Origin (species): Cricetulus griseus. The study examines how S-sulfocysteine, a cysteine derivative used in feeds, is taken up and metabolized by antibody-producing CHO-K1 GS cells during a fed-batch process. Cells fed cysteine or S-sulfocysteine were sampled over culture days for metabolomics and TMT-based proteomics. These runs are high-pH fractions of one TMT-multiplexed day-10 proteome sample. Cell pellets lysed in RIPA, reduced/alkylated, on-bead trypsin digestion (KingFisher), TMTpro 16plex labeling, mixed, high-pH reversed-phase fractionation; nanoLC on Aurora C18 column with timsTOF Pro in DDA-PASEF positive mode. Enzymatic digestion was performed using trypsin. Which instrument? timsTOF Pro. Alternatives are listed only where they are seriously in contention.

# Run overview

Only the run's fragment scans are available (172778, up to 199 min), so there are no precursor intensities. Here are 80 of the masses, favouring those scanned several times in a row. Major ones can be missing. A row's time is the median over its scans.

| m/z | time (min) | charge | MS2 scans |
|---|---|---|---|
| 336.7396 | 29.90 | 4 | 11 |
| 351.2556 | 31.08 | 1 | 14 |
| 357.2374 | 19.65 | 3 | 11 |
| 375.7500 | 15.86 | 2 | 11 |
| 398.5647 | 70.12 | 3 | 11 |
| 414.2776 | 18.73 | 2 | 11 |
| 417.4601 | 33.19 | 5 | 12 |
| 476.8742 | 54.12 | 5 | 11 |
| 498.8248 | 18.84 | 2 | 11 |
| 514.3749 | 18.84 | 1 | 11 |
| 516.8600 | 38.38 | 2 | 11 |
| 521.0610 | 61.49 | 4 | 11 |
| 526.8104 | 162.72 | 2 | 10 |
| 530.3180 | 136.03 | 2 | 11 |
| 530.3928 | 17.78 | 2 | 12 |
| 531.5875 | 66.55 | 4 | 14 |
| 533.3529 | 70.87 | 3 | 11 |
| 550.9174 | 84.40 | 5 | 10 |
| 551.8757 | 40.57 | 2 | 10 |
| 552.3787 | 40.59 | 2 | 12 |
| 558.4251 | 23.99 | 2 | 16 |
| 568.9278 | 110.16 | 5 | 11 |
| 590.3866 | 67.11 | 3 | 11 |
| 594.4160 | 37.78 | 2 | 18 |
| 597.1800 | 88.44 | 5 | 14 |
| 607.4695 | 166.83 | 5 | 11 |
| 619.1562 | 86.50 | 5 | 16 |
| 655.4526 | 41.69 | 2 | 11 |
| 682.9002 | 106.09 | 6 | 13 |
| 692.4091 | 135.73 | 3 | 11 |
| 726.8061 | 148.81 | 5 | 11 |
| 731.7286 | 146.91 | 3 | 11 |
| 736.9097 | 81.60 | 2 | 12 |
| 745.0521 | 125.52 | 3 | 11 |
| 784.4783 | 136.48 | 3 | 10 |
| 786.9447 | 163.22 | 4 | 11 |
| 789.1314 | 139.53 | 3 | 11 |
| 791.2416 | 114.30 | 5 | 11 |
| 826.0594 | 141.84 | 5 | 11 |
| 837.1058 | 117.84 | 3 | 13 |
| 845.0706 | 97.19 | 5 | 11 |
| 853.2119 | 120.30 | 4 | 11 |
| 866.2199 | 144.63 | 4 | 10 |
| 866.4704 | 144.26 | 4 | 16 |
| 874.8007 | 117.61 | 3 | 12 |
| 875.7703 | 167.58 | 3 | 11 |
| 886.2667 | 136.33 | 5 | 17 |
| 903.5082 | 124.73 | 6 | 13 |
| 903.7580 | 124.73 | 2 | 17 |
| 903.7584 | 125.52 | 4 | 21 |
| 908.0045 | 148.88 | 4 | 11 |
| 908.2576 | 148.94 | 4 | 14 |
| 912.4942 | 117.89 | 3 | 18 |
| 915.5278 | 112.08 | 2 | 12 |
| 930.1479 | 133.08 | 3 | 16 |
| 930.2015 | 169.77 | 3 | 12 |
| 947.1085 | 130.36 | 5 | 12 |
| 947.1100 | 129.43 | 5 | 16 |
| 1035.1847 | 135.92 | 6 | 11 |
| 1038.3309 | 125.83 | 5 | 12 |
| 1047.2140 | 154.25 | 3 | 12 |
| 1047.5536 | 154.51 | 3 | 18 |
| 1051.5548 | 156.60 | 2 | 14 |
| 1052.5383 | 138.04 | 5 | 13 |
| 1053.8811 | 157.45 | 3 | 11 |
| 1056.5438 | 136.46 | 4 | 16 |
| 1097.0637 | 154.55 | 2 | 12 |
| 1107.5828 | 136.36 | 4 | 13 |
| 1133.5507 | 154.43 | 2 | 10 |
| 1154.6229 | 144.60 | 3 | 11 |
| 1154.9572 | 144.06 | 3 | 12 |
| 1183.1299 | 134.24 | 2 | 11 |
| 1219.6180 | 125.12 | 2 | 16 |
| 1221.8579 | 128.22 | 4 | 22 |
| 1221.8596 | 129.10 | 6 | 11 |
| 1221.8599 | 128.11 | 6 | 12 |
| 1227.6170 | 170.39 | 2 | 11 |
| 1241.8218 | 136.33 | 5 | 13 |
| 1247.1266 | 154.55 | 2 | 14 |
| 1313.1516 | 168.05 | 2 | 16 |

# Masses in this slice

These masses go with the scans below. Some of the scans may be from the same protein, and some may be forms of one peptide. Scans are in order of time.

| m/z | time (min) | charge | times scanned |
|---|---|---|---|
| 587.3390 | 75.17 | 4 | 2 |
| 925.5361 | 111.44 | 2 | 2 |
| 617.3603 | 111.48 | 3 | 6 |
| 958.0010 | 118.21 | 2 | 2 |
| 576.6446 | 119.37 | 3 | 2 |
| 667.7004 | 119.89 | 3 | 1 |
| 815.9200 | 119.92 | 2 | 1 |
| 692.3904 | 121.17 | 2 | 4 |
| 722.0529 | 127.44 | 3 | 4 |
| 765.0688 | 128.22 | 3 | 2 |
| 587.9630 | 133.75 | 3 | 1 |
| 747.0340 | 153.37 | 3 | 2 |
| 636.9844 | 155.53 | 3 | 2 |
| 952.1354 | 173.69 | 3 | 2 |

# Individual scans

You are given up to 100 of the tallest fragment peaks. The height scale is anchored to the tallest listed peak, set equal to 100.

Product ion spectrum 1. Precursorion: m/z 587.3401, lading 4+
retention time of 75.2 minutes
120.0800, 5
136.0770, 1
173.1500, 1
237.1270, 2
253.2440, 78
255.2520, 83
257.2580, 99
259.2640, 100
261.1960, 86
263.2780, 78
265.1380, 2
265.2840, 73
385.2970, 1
Call: not identified

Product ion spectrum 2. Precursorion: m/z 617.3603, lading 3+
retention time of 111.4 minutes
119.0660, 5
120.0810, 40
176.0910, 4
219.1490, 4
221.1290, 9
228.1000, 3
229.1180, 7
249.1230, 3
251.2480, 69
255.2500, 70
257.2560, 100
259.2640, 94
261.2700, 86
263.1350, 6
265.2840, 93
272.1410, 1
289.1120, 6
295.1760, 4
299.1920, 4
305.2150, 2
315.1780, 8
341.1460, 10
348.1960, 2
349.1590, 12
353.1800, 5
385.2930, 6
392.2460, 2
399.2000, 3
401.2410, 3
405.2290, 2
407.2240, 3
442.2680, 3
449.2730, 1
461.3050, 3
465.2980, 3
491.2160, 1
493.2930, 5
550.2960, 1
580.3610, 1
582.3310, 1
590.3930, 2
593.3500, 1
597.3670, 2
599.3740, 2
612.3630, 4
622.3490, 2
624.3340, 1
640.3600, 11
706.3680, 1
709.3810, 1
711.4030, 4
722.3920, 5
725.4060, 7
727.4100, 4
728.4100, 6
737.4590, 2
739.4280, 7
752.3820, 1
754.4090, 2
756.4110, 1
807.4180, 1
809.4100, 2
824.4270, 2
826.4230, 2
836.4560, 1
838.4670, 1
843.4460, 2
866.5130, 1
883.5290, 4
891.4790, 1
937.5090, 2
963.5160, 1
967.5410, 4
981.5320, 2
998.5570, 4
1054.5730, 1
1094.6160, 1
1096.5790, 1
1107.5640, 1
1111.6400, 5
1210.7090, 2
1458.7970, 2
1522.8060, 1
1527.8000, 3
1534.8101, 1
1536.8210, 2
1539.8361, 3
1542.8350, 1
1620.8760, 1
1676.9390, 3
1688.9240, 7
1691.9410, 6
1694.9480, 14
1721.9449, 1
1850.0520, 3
Call: (+304.21)-STFVLDEFK(+304.21)R
Posterior probability: 90%
Other candidates: -
Protein: Elongation factor 1-gamma (H671_3g9663, A0A061IC58)
Fragment ions: imm F at 120.0810, cleaved tag at 305.2150, b1 at 392.2460, y4^2 at 442.2680, a2 at 465.2980, b2 at 493.2930, y2-NH3 at 590.3930, a3 at 612.3630, b3-H2O at 622.3490, b3 at 640.3600, y3-NH3 at 737.4590, b4 at 739.4280, y4 at 883.5290, b6 at 967.5410, y5-NH3 at 981.5320, y5 at 998.5570, y6-NH3 at 1094.6160, b7 at 1096.5790, y6 at 1111.6400, y7 at 1210.7090, prec at 1850.0520

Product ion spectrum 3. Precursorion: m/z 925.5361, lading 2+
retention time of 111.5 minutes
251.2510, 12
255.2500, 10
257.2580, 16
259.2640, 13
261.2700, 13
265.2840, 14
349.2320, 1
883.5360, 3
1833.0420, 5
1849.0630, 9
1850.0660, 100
Call: (+304.21)-STFVLDEFK(+304.21)R
Posterior probability: 60%
Other candidates: something unlisted 40%
Protein: Elongation factor 1-gamma (H671_3g9663, A0A061IC58), if the peptide is right
Fragment ions: y4 at 883.5360, prec at 1850.0660

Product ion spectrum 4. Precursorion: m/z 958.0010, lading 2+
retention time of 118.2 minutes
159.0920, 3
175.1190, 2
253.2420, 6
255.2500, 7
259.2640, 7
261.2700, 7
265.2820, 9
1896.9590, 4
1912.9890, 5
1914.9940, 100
Call: (+304.21)-GTNNSSSISGVWVFR
Posterior probability: 60%
Other candidates: something unlisted 40%
Protein: Elongation factor 1-gamma (H671_3g9663, A0A061IC58), if the peptide is right
Fragment ions: imm W at 159.0920, y1 at 175.1190, prec at 1914.9940

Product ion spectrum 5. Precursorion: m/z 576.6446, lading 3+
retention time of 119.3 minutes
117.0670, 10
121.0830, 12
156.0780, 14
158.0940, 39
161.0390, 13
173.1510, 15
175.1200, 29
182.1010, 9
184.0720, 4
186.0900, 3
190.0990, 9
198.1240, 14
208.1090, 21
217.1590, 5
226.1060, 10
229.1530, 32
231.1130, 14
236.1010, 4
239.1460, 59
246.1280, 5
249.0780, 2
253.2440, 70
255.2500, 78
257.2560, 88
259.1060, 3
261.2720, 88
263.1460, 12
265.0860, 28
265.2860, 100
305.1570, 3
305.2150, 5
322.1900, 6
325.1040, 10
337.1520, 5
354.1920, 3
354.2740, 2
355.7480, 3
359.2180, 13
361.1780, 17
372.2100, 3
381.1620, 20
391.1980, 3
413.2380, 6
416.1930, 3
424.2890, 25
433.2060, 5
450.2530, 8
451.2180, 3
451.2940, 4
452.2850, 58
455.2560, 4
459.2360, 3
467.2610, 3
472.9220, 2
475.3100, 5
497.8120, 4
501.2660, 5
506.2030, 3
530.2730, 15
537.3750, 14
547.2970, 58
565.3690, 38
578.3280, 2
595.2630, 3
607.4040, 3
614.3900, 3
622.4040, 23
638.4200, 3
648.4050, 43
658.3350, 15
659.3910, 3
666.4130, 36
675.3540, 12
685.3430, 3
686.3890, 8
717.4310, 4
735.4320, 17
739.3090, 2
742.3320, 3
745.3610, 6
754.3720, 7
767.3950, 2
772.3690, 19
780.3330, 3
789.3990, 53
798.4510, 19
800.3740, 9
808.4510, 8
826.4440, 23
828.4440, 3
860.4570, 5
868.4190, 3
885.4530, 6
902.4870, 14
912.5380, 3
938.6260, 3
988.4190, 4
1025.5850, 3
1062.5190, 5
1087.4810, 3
Call: (+304.21)-FLTC(+57.02)INQPQFR
Posterior probability: 99%
Other candidates: -
Protein: Elongation factor 1-gamma (H671_3g9663, A0A061IC58)
Fragment ions: y1-NH3 at 158.0940, y1 at 175.1200, y2-NH3 at 305.1570, cleaved tag at 305.2150, y2 at 322.1900, a1 at 424.2890, y3 at 450.2530, b1 at 452.2850, y4-NH3 at 530.2730, a2 at 537.3750, y4 at 547.2970, b2 at 565.3690, a3 at 638.4200, b3-H2O at 648.4050, y5-NH3 at 658.3350, b3 at 666.4130, y5 at 675.3540, y6-NH3 at 772.3690, y6 at 789.3990, a4 at 798.4510, b4 at 826.4440, y7-NH3 at 885.4530, y7 at 902.4870, y8 at 1062.5190

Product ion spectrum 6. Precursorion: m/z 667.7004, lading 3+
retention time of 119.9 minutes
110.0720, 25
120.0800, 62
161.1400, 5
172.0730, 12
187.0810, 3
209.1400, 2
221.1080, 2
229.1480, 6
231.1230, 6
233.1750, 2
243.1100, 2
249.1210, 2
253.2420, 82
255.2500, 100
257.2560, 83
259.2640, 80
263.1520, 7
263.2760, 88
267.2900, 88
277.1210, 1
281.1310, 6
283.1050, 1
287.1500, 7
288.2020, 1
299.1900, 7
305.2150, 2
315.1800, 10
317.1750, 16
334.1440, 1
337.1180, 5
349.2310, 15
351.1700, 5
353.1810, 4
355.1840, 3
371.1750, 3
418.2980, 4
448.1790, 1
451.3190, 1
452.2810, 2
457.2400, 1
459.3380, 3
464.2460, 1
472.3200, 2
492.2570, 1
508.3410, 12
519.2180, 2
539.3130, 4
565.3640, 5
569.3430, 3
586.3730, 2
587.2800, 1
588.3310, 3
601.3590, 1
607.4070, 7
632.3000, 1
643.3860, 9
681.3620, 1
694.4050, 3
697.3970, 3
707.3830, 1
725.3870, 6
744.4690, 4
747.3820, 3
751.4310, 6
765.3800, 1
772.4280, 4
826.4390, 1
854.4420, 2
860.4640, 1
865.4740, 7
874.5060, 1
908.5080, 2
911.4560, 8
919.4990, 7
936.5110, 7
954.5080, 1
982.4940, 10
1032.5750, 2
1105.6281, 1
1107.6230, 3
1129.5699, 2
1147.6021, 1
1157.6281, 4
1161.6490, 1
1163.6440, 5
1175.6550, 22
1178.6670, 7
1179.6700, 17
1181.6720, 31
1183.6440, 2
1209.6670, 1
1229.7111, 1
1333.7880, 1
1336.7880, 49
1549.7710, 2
Call: (+304.21)-FSWEGAFQHVGK(+304.21)
Posterior probability: 90%
Other candidates: -
Protein: Elongation factor 1-gamma (H671_3g9663, A0A061IC58)
Fragment ions: imm H at 110.0720, imm F at 120.0800, cleaved tag at 305.2150, y1 at 451.3190, b1 at 452.2810, y2 at 508.3410, b2 at 539.3130, y3 at 607.4070, a3 at 697.3970, b3-H2O at 707.3830, b3 at 725.3870, y4 at 744.4690, b10^2 at 747.3820, a4 at 826.4390, b4 at 854.4420, b5 at 911.4560, b6 at 982.4940, b7 at 1129.5699

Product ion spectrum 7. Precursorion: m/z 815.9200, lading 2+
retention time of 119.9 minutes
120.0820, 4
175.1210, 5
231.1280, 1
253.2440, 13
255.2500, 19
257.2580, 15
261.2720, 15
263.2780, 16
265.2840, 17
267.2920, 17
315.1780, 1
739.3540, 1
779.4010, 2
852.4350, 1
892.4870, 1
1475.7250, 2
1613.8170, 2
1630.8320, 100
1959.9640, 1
Call: (+304.21)-SC(+57.02)NLITGMFQR
Posterior probability: 90%
Other candidates: -
Protein: Elongation factor 1-gamma (H671_3g9663, A0A061IC58)
Fragment ions: imm F at 120.0820, y1 at 175.1210, y6 at 739.3540, b4 at 779.4010, y7 at 852.4350, b5 at 892.4870, prec at 1630.8320

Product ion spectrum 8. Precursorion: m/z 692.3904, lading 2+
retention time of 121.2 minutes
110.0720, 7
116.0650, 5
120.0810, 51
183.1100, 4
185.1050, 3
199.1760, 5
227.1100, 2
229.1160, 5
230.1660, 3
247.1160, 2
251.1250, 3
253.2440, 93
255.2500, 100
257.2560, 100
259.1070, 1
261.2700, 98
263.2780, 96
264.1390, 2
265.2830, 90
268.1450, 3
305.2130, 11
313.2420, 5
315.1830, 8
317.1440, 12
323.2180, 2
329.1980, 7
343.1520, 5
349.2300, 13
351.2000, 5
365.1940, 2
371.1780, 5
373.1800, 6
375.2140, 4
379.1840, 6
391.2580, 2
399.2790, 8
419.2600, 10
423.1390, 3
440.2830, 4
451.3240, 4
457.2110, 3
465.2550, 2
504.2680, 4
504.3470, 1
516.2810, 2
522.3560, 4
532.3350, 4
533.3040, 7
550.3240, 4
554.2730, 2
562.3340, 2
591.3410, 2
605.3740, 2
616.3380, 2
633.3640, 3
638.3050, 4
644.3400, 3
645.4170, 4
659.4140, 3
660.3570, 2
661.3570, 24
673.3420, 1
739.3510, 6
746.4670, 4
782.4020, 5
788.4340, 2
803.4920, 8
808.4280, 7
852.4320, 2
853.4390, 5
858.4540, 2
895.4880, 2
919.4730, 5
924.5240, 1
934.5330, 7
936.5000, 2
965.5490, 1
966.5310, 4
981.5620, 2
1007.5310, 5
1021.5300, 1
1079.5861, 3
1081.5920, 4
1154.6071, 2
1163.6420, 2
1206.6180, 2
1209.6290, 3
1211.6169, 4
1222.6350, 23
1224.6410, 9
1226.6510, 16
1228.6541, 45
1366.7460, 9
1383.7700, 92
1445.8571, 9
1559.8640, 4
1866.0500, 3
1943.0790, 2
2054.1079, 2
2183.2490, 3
Compared with scan 7, this peptide measures about 247.06 Da lighter. The peaks in common include that scan's y6 and y7. Shifted by that mass: that scan's b4 to 532.3350 (b2 here), b5 to 645.4170 (b3 here).
Call: (+304.21)-NLITGMFQR
Posterior probability: 80%
Other candidates: something unlisted 20%
Protein: Elongation factor 1-gamma (H671_3g9663, A0A061IC58), if the peptide is right
Fragment ions: imm F at 120.0810, cleaved tag at 305.2130, a1 at 391.2580, b1 at 419.2600, a2 at 504.3470, b2 at 532.3350, y5 at 638.3050, b3 at 645.4170, y6 at 739.3510, b4 at 746.4670, b5 at 803.4920, y7 at 852.4320, b6 at 934.5330, b7 at 1081.5920, prec at 1383.7700

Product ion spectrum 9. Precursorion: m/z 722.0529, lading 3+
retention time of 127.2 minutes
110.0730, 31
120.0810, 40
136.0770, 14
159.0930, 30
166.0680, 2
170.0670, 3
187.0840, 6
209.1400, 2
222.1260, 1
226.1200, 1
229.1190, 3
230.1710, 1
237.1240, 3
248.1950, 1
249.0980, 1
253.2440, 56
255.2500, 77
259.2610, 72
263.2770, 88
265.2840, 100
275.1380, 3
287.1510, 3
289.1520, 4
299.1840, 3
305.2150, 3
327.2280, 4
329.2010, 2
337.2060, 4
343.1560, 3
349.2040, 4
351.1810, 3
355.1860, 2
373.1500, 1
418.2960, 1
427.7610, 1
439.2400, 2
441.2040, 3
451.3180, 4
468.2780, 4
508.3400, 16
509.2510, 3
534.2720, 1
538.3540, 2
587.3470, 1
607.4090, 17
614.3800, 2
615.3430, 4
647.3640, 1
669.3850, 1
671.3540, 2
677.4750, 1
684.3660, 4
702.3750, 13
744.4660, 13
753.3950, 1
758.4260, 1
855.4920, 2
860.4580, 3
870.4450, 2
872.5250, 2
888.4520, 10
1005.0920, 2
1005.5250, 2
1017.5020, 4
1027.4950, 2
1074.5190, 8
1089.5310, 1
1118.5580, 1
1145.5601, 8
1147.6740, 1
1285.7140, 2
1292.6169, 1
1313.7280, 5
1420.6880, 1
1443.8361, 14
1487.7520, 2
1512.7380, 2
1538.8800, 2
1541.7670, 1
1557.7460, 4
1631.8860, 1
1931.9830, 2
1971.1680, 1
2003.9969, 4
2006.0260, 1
Against scan 6, this peptide measures about 163.06 Da heavier. The peaks in common include that scan's y1, y2, y3 and y4. Moved by the same mass: scan 6's b1 to 615.3430 (b2 here), b2 to 702.3750 (b3 here), b3 to 888.4520 (b4 here), b4 to 1017.5020 (b5 here), b5 to 1074.5190 (b6 here).
Call: (+304.21)-YFSWEGAFQHVGK(+304.21)
Posterior probability: 99%
Other candidates: -
Protein: Elongation factor 1-gamma (H671_3g9663, A0A061IC58)
Fragment ions: imm H at 110.0730, imm F at 120.0810, imm Y at 136.0770, imm W at 159.0930, cleaved tag at 305.2150, int. WEG at 373.1500, y1 at 451.3180, b1 at 468.2780, y2 at 508.3400, a2 at 587.3470, y3 at 607.4090, b2 at 615.3430, b3-H2O at 684.3660, b3 at 702.3750, y4 at 744.4660, y5-NH3 at 855.4920, a4 at 860.4580, b4-H2O at 870.4450, y5 at 872.5250, b4 at 888.4520, b5 at 1017.5020, b6 at 1074.5190, b7 at 1145.5601, b8 at 1292.6169, b9 at 1420.6880, b10 at 1557.7460

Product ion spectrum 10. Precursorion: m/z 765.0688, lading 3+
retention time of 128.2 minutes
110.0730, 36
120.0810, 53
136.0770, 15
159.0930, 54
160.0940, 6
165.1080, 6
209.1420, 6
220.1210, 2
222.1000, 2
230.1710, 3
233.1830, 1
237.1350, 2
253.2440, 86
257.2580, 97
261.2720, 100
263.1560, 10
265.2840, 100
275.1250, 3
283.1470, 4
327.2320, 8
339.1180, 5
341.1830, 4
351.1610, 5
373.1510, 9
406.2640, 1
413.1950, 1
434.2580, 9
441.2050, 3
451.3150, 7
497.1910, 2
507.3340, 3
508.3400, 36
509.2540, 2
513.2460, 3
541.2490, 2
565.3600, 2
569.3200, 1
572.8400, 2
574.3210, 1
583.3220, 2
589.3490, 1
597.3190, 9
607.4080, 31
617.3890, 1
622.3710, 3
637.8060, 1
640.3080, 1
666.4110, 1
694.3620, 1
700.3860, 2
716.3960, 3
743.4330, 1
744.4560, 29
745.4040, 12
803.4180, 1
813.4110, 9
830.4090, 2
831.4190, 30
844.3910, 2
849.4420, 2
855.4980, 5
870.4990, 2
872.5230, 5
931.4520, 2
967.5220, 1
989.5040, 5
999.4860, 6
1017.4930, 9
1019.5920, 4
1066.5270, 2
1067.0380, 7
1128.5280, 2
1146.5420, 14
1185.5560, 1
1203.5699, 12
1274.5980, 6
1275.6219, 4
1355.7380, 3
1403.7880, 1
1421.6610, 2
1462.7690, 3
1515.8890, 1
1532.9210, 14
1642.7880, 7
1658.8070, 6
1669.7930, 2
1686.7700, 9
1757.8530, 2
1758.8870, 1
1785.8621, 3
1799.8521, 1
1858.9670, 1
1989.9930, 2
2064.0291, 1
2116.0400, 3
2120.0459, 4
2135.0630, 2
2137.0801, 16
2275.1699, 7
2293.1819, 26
Relative to scan 9, the neutral mass is about 129.05 Da heavier. Shared peaks include scan 9's y1, y2, y3, y4 and y5. Moved by the same mass: scan 9's b1 to 597.3190 (b2 here), b3 to 831.4190 (b4 here), b4 to 1017.4930 (b5 here), b5 to 1146.5420 (b6 here), b6 to 1203.5699 (b7 here).
Call: (+304.21)-EYFSWEGAFQHVGK(+304.21)
Posterior probability: 99%
Other candidates: -
Protein: Elongation factor 1-gamma (H671_3g9663, A0A061IC58)
Fragment ions: imm H at 110.0730, imm F at 120.0810, imm Y at 136.0770, imm W at 159.0930, int. WEG at 373.1510, a1 at 406.2640, int. FQH at 413.1950, b1 at 434.2580, y1 at 451.3150, y2 at 508.3400, a2 at 569.3200, y8^2 at 574.3210, b2 at 597.3190, y3 at 607.4080, a3 at 716.3960, y4 at 744.4560, a4 at 803.4180, b4-H2O at 813.4110, b4 at 831.4190, y5-NH3 at 855.4980, y5 at 872.5230, a5 at 989.5040, b5-H2O at 999.4860, b5 at 1017.4930, y6 at 1019.5920, b6-H2O at 1128.5280, b6 at 1146.5420, b7-H2O at 1185.5560, b7 at 1203.5699, b8 at 1274.5980, b9 at 1421.6610, y10 at 1462.7690, b11 at 1686.7700, a12 at 1757.8530, b12 at 1785.8621, prec at 2293.1819

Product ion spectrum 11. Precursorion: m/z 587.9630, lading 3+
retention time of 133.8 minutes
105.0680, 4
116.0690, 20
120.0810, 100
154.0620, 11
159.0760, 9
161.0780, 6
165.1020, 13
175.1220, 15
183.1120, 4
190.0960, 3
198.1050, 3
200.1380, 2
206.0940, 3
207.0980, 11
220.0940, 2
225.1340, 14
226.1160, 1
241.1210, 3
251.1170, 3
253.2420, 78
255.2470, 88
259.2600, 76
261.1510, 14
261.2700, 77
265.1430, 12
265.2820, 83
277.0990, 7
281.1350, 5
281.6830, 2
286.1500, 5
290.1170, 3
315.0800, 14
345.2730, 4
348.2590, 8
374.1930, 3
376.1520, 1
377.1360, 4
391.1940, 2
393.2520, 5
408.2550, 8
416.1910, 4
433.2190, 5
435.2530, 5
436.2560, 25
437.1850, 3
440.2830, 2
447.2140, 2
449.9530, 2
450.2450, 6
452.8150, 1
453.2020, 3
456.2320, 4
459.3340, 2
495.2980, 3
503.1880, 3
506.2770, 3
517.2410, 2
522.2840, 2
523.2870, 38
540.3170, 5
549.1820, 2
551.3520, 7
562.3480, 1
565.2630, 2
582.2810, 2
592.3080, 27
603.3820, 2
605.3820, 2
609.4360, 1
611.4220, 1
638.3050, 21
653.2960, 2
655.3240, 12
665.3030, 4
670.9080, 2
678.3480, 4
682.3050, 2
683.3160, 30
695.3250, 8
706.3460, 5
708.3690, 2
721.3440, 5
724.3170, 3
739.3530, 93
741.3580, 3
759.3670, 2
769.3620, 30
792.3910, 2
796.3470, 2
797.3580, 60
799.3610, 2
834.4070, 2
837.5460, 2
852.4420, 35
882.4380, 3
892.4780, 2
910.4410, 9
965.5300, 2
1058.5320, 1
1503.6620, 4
Against scan 7, this peptide measures about 131.04 Da heavier. Shared peaks include that scan's y1, y6 and y7. Moved by the same mass: scan 7's b4 to 910.4410 (b5 here).
Call: (+304.21)-MSC(+57.02)NLITGMFQR
Posterior probability: 99%
Other candidates: -
Protein: Elongation factor 1-gamma (H671_3g9663, A0A061IC58)
Fragment ions: imm F at 120.0810, y1 at 175.1220, y2-NH3 at 286.1500, int. TGM at 290.1170, a1 at 408.2550, y3-NH3 at 433.2190, b1 at 436.2560, int. TGMF at 437.1850, y3 at 450.2450, a2 at 495.2980, b2 at 523.2870, prec-NH3^3 at 582.2810, y5 at 638.3050, a3 at 655.3240, b3-H2O at 665.3030, b3 at 683.3160, y6-H2O at 721.3440, y6 at 739.3530, a4 at 769.3620, b4 at 797.3580, y7 at 852.4420, b5 at 910.4410, y8 at 965.5300

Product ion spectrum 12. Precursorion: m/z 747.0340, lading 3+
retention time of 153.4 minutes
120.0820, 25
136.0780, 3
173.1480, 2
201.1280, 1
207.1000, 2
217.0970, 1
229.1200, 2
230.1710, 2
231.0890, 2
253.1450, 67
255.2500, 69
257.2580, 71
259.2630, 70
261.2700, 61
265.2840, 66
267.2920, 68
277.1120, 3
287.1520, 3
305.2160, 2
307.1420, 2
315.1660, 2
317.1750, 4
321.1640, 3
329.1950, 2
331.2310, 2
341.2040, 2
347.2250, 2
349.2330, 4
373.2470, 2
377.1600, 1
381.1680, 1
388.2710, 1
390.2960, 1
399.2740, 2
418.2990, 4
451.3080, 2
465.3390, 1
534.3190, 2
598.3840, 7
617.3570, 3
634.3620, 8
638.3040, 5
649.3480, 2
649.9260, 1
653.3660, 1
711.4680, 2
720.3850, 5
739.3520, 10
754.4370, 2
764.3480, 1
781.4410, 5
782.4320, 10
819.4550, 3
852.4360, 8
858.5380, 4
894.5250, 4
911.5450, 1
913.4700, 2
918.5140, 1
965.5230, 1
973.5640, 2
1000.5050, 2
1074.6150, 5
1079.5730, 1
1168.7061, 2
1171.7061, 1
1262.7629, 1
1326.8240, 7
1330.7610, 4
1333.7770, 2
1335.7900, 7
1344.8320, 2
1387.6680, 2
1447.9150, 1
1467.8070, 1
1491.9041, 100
Relative to scan 11, this peptide measures about 477.21 Da heavier. The peaks in common include scan 11's y5, y6, y7 and y8. Shifted by that mass: that scan's b1 to 913.4700 (b5 here), b2 to 1000.5050 (b6 here), b5 to 1387.6680 (b9 here).
Call: (+304.21)-TQTFMSC(+57.02)NLITGMFQR
Posterior probability: 90%
Other candidates: -
Protein: Elongation factor 1-gamma (H671_3g9663, A0A061IC58)
Fragment ions: imm F at 120.0820, b2 at 534.3190, b3-H2O at 617.3570, y5 at 638.3040, y6 at 739.3520, a4 at 754.4370, b4 at 782.4320, y7 at 852.4360, b5 at 913.4700, y8 at 965.5230, b6 at 1000.5050, y9 at 1079.5730, b9 at 1387.6680

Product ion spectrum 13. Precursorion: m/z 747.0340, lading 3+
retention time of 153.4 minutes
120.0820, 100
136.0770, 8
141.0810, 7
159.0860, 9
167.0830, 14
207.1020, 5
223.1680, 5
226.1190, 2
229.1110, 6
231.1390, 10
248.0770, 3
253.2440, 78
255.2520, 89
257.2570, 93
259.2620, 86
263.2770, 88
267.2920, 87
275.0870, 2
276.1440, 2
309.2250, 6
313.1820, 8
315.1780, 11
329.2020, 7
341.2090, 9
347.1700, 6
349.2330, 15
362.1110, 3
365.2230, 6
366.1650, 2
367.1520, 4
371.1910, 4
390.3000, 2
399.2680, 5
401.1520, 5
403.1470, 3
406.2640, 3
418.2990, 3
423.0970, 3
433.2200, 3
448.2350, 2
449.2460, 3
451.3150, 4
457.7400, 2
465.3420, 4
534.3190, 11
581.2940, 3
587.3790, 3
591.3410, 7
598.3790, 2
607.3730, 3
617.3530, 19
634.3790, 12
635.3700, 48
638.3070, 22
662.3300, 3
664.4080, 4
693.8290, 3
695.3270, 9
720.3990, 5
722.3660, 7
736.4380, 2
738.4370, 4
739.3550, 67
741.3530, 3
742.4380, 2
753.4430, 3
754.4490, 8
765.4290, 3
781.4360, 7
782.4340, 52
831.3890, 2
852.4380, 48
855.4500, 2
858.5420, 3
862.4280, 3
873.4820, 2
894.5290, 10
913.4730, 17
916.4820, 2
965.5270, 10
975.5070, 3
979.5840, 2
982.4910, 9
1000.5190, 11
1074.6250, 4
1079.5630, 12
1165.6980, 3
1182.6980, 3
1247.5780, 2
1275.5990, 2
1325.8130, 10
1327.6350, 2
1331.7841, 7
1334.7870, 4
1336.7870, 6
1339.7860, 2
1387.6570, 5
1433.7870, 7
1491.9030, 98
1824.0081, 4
The same precursor as scan 12 and at about the same time. Recurring here: that scan's b5, b6, b9, y5, y6, y7, y8 and y9.
Call: (+304.21)-TQTFMSC(+57.02)NLITGMFQR
Posterior probability: 99%
Other candidates: -
Protein: Elongation factor 1-gamma (H671_3g9663, A0A061IC58)
Fragment ions: imm F at 120.0820, int. SC(+57.02)N at 362.1110, b1 at 406.2640, y3-NH3 at 433.2200, b2 at 534.3190, y4 at 581.2940, a3 at 607.3730, b3-H2O at 617.3530, b3 at 635.3700, y5 at 638.3070, y6 at 739.3550, prec-NH3^3 at 741.3530, b4 at 782.4340, y7 at 852.4380, b5 at 913.4730, y8 at 965.5270, b6-H2O at 982.4910, b6 at 1000.5190, y9 at 1079.5630, b9 at 1387.6570

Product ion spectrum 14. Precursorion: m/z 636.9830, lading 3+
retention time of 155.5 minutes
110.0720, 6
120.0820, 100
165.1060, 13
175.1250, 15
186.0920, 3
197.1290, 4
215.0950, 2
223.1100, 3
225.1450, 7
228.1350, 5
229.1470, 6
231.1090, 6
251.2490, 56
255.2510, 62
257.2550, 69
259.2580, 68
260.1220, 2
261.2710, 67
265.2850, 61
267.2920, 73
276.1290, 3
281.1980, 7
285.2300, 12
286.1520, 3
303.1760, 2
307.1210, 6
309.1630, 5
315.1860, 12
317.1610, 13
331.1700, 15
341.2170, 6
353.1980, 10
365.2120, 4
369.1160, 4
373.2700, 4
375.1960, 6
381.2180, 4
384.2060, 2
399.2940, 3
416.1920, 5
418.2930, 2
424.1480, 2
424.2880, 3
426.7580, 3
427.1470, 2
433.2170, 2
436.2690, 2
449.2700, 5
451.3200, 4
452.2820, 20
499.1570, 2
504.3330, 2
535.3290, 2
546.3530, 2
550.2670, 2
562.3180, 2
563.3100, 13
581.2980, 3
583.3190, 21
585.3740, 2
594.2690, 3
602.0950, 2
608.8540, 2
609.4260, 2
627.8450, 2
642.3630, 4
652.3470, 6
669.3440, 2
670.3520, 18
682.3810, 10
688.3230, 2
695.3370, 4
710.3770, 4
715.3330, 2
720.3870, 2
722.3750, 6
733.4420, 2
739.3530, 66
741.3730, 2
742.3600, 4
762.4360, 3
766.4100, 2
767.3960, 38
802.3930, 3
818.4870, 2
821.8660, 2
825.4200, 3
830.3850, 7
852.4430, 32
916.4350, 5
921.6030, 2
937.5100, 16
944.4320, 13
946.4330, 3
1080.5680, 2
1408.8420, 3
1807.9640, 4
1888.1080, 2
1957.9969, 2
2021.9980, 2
Relative to scan 11, this peptide measures about 147.06 Da heavier. The peaks in common include that scan's y6 and y7. Shifted by that mass: scan 11's b1 to 583.3190 (b2 here), b2 to 670.3520 (b3 here), b3 to 830.3850 (b4 here), b4 to 944.4320 (b5 here).
Call: (+304.21)-FMSC(+57.02)NLITGMFQR
Posterior probability: 99%
Other candidates: -
Protein: Elongation factor 1-gamma (H671_3g9663, A0A061IC58)
Fragment ions: imm F at 120.0820, y2-NH3 at 286.1520, y2 at 303.1760, int. NLI at 341.2170, a1 at 424.2880, y3-NH3 at 433.2170, b1 at 452.2820, y4 at 581.2980, b2 at 583.3190, a3 at 642.3630, b3-H2O at 652.3470, b3 at 670.3520, y6 at 739.3530, a4 at 802.3930, b4 at 830.3850, y7 at 852.4430, a5 at 916.4350, b5 at 944.4320

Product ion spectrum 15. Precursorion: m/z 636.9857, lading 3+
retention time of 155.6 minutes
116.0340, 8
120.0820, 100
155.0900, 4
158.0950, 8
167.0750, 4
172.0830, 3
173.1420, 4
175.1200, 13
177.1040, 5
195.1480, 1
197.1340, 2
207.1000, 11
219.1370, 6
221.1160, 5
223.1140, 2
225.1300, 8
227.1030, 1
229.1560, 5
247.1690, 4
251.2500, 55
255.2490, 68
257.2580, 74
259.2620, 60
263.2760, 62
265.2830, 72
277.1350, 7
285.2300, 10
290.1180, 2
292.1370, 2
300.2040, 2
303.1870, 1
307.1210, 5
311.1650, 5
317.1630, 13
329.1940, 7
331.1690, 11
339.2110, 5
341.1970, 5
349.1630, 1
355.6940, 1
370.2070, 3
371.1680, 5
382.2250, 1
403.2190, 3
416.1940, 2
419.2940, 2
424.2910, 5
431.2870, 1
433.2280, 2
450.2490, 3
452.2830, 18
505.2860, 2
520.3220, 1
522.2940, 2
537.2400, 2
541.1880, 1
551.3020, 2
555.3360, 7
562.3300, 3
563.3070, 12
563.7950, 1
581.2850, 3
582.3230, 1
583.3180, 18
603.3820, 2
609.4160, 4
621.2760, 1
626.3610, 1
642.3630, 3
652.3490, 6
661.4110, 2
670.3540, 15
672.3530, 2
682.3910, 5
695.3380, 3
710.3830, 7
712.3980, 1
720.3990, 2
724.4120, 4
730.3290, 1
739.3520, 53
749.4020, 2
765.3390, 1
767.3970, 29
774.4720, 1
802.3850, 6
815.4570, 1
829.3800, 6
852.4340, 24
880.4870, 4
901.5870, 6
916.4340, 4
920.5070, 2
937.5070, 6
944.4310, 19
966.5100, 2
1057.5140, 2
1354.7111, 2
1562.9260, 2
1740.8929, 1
Same precursor as scan 14 and at about the same time. Recurring here: that scan's b1, b2, b3, b5, y4, y6 and y7.
Call: (+304.21)-FMSC(+57.02)NLITGMFQR
Posterior probability: 99%
Other candidates: -
Protein: Elongation factor 1-gamma (H671_3g9663, A0A061IC58)
Fragment ions: imm F at 120.0820, y1-NH3 at 158.0950, y1 at 175.1200, int. TGM at 290.1180, a1 at 424.2910, y3-NH3 at 433.2280, y3 at 450.2490, b1 at 452.2830, a2 at 555.3360, y4 at 581.2850, b2 at 583.3180, y5-NH3 at 621.2760, a3 at 642.3630, b3-H2O at 652.3490, b3 at 670.3540, y6 at 739.3520, y7 at 852.4340, a5 at 916.4340, b5 at 944.4310, b6 at 1057.5140

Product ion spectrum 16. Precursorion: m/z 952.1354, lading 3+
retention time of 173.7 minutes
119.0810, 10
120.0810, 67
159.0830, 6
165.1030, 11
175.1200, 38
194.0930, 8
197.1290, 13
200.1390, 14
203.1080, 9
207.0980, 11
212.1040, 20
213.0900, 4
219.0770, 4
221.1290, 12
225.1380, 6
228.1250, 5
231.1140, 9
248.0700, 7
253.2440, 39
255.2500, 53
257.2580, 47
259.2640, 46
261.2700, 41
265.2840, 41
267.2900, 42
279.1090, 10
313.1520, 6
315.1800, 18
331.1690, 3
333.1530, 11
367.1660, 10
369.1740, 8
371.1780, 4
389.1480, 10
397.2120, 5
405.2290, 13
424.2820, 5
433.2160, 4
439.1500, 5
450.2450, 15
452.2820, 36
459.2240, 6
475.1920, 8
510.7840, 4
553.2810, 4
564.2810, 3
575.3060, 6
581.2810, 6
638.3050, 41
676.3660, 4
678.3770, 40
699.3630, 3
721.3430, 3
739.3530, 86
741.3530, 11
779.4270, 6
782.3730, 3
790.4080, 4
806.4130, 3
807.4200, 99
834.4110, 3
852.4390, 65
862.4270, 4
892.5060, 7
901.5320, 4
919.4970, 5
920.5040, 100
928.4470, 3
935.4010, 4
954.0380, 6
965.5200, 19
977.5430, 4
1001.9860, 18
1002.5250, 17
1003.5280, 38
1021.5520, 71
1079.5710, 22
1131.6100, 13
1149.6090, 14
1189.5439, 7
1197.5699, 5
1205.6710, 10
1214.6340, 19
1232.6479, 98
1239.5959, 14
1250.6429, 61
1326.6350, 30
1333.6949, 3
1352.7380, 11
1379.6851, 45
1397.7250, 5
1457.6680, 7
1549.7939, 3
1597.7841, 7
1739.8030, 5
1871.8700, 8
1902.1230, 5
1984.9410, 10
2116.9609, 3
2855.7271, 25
Against scan 12, the neutral mass is about 615.30 Da heavier. The peaks in common include that scan's y5, y6, y7, y8 and y9. Shifted by that mass: that scan's b2 to 1149.6090 (b7 here), b4 to 1397.7250 (b9 here).
Call: (+304.21)-FPEELTQTFMSC(+57.02)NLITGMFQR
Posterior probability: 99%
Other candidates: -
Protein: Elongation factor 1-gamma (H671_3g9663, A0A061IC58)
Fragment ions: imm F at 120.0810, y1 at 175.1200, int. SC(+57.02) at 248.0700, y3-NH3 at 433.2160, y3 at 450.2450, b1 at 452.2820, y4 at 581.2810, y5 at 638.3050, b3 at 678.3770, y6-H2O at 721.3430, y6 at 739.3530, a4 at 779.4270, b4 at 807.4200, y7 at 852.4390, a5 at 892.5060, b5 at 920.5040, y8 at 965.5200, b6 at 1021.5520, y9 at 1079.5710, b7 at 1149.6090, b8-H2O at 1232.6479, y10 at 1239.5959, y11 at 1326.6350, b9 at 1397.7250, y12 at 1457.6680, b11-H2O at 1597.7841, b13-H2O at 1871.8700, b14-H2O at 1984.9410

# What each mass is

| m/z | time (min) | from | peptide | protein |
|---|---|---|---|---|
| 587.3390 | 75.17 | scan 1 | not assigned | - |
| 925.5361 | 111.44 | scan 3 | (+304.21)-STFVLDEFK(+304.21)R (uncertain) | Elongation factor 1-gamma (A0A061IC58), if the peptide is right |
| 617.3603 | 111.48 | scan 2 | (+304.21)-STFVLDEFK(+304.21)R | Elongation factor 1-gamma (A0A061IC58) |
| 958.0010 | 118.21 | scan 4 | (+304.21)-GTNNSSSISGVWVFR (uncertain) | Elongation factor 1-gamma (A0A061IC58), if the peptide is right |
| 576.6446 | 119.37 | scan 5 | (+304.21)-FLTC(+57.02)INQPQFR | Elongation factor 1-gamma (A0A061IC58) |
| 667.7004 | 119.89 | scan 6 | (+304.21)-FSWEGAFQHVGK(+304.21) | Elongation factor 1-gamma (A0A061IC58) |
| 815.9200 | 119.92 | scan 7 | (+304.21)-SC(+57.02)NLITGMFQR | Elongation factor 1-gamma (A0A061IC58) |
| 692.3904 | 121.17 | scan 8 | (+304.21)-NLITGMFQR (uncertain) | Elongation factor 1-gamma (A0A061IC58), if the peptide is right |
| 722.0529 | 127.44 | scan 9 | (+304.21)-YFSWEGAFQHVGK(+304.21) | Elongation factor 1-gamma (A0A061IC58) |
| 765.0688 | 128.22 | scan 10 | (+304.21)-EYFSWEGAFQHVGK(+304.21) | Elongation factor 1-gamma (A0A061IC58) |
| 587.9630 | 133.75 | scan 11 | (+304.21)-MSC(+57.02)NLITGMFQR | Elongation factor 1-gamma (A0A061IC58) |
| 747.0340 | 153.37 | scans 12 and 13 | (+304.21)-TQTFMSC(+57.02)NLITGMFQR | Elongation factor 1-gamma (A0A061IC58) |
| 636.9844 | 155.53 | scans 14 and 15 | (+304.21)-FMSC(+57.02)NLITGMFQR | Elongation factor 1-gamma (A0A061IC58) |
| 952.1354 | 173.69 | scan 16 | (+304.21)-FPEELTQTFMSC(+57.02)NLITGMFQR | Elongation factor 1-gamma (A0A061IC58) |

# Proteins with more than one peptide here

- Scans 2, 5, 6, 7, 9, 10, 11, 12, 13, 14, 15 and 16: 10 peptides of Elongation factor 1-gamma (H671_3g9663, A0A061IC58). These scans cover residues 204-214, 299-308, 341-361 and 428-441 of its 450 residues. Scans 3, 4 and 8 may belong here too.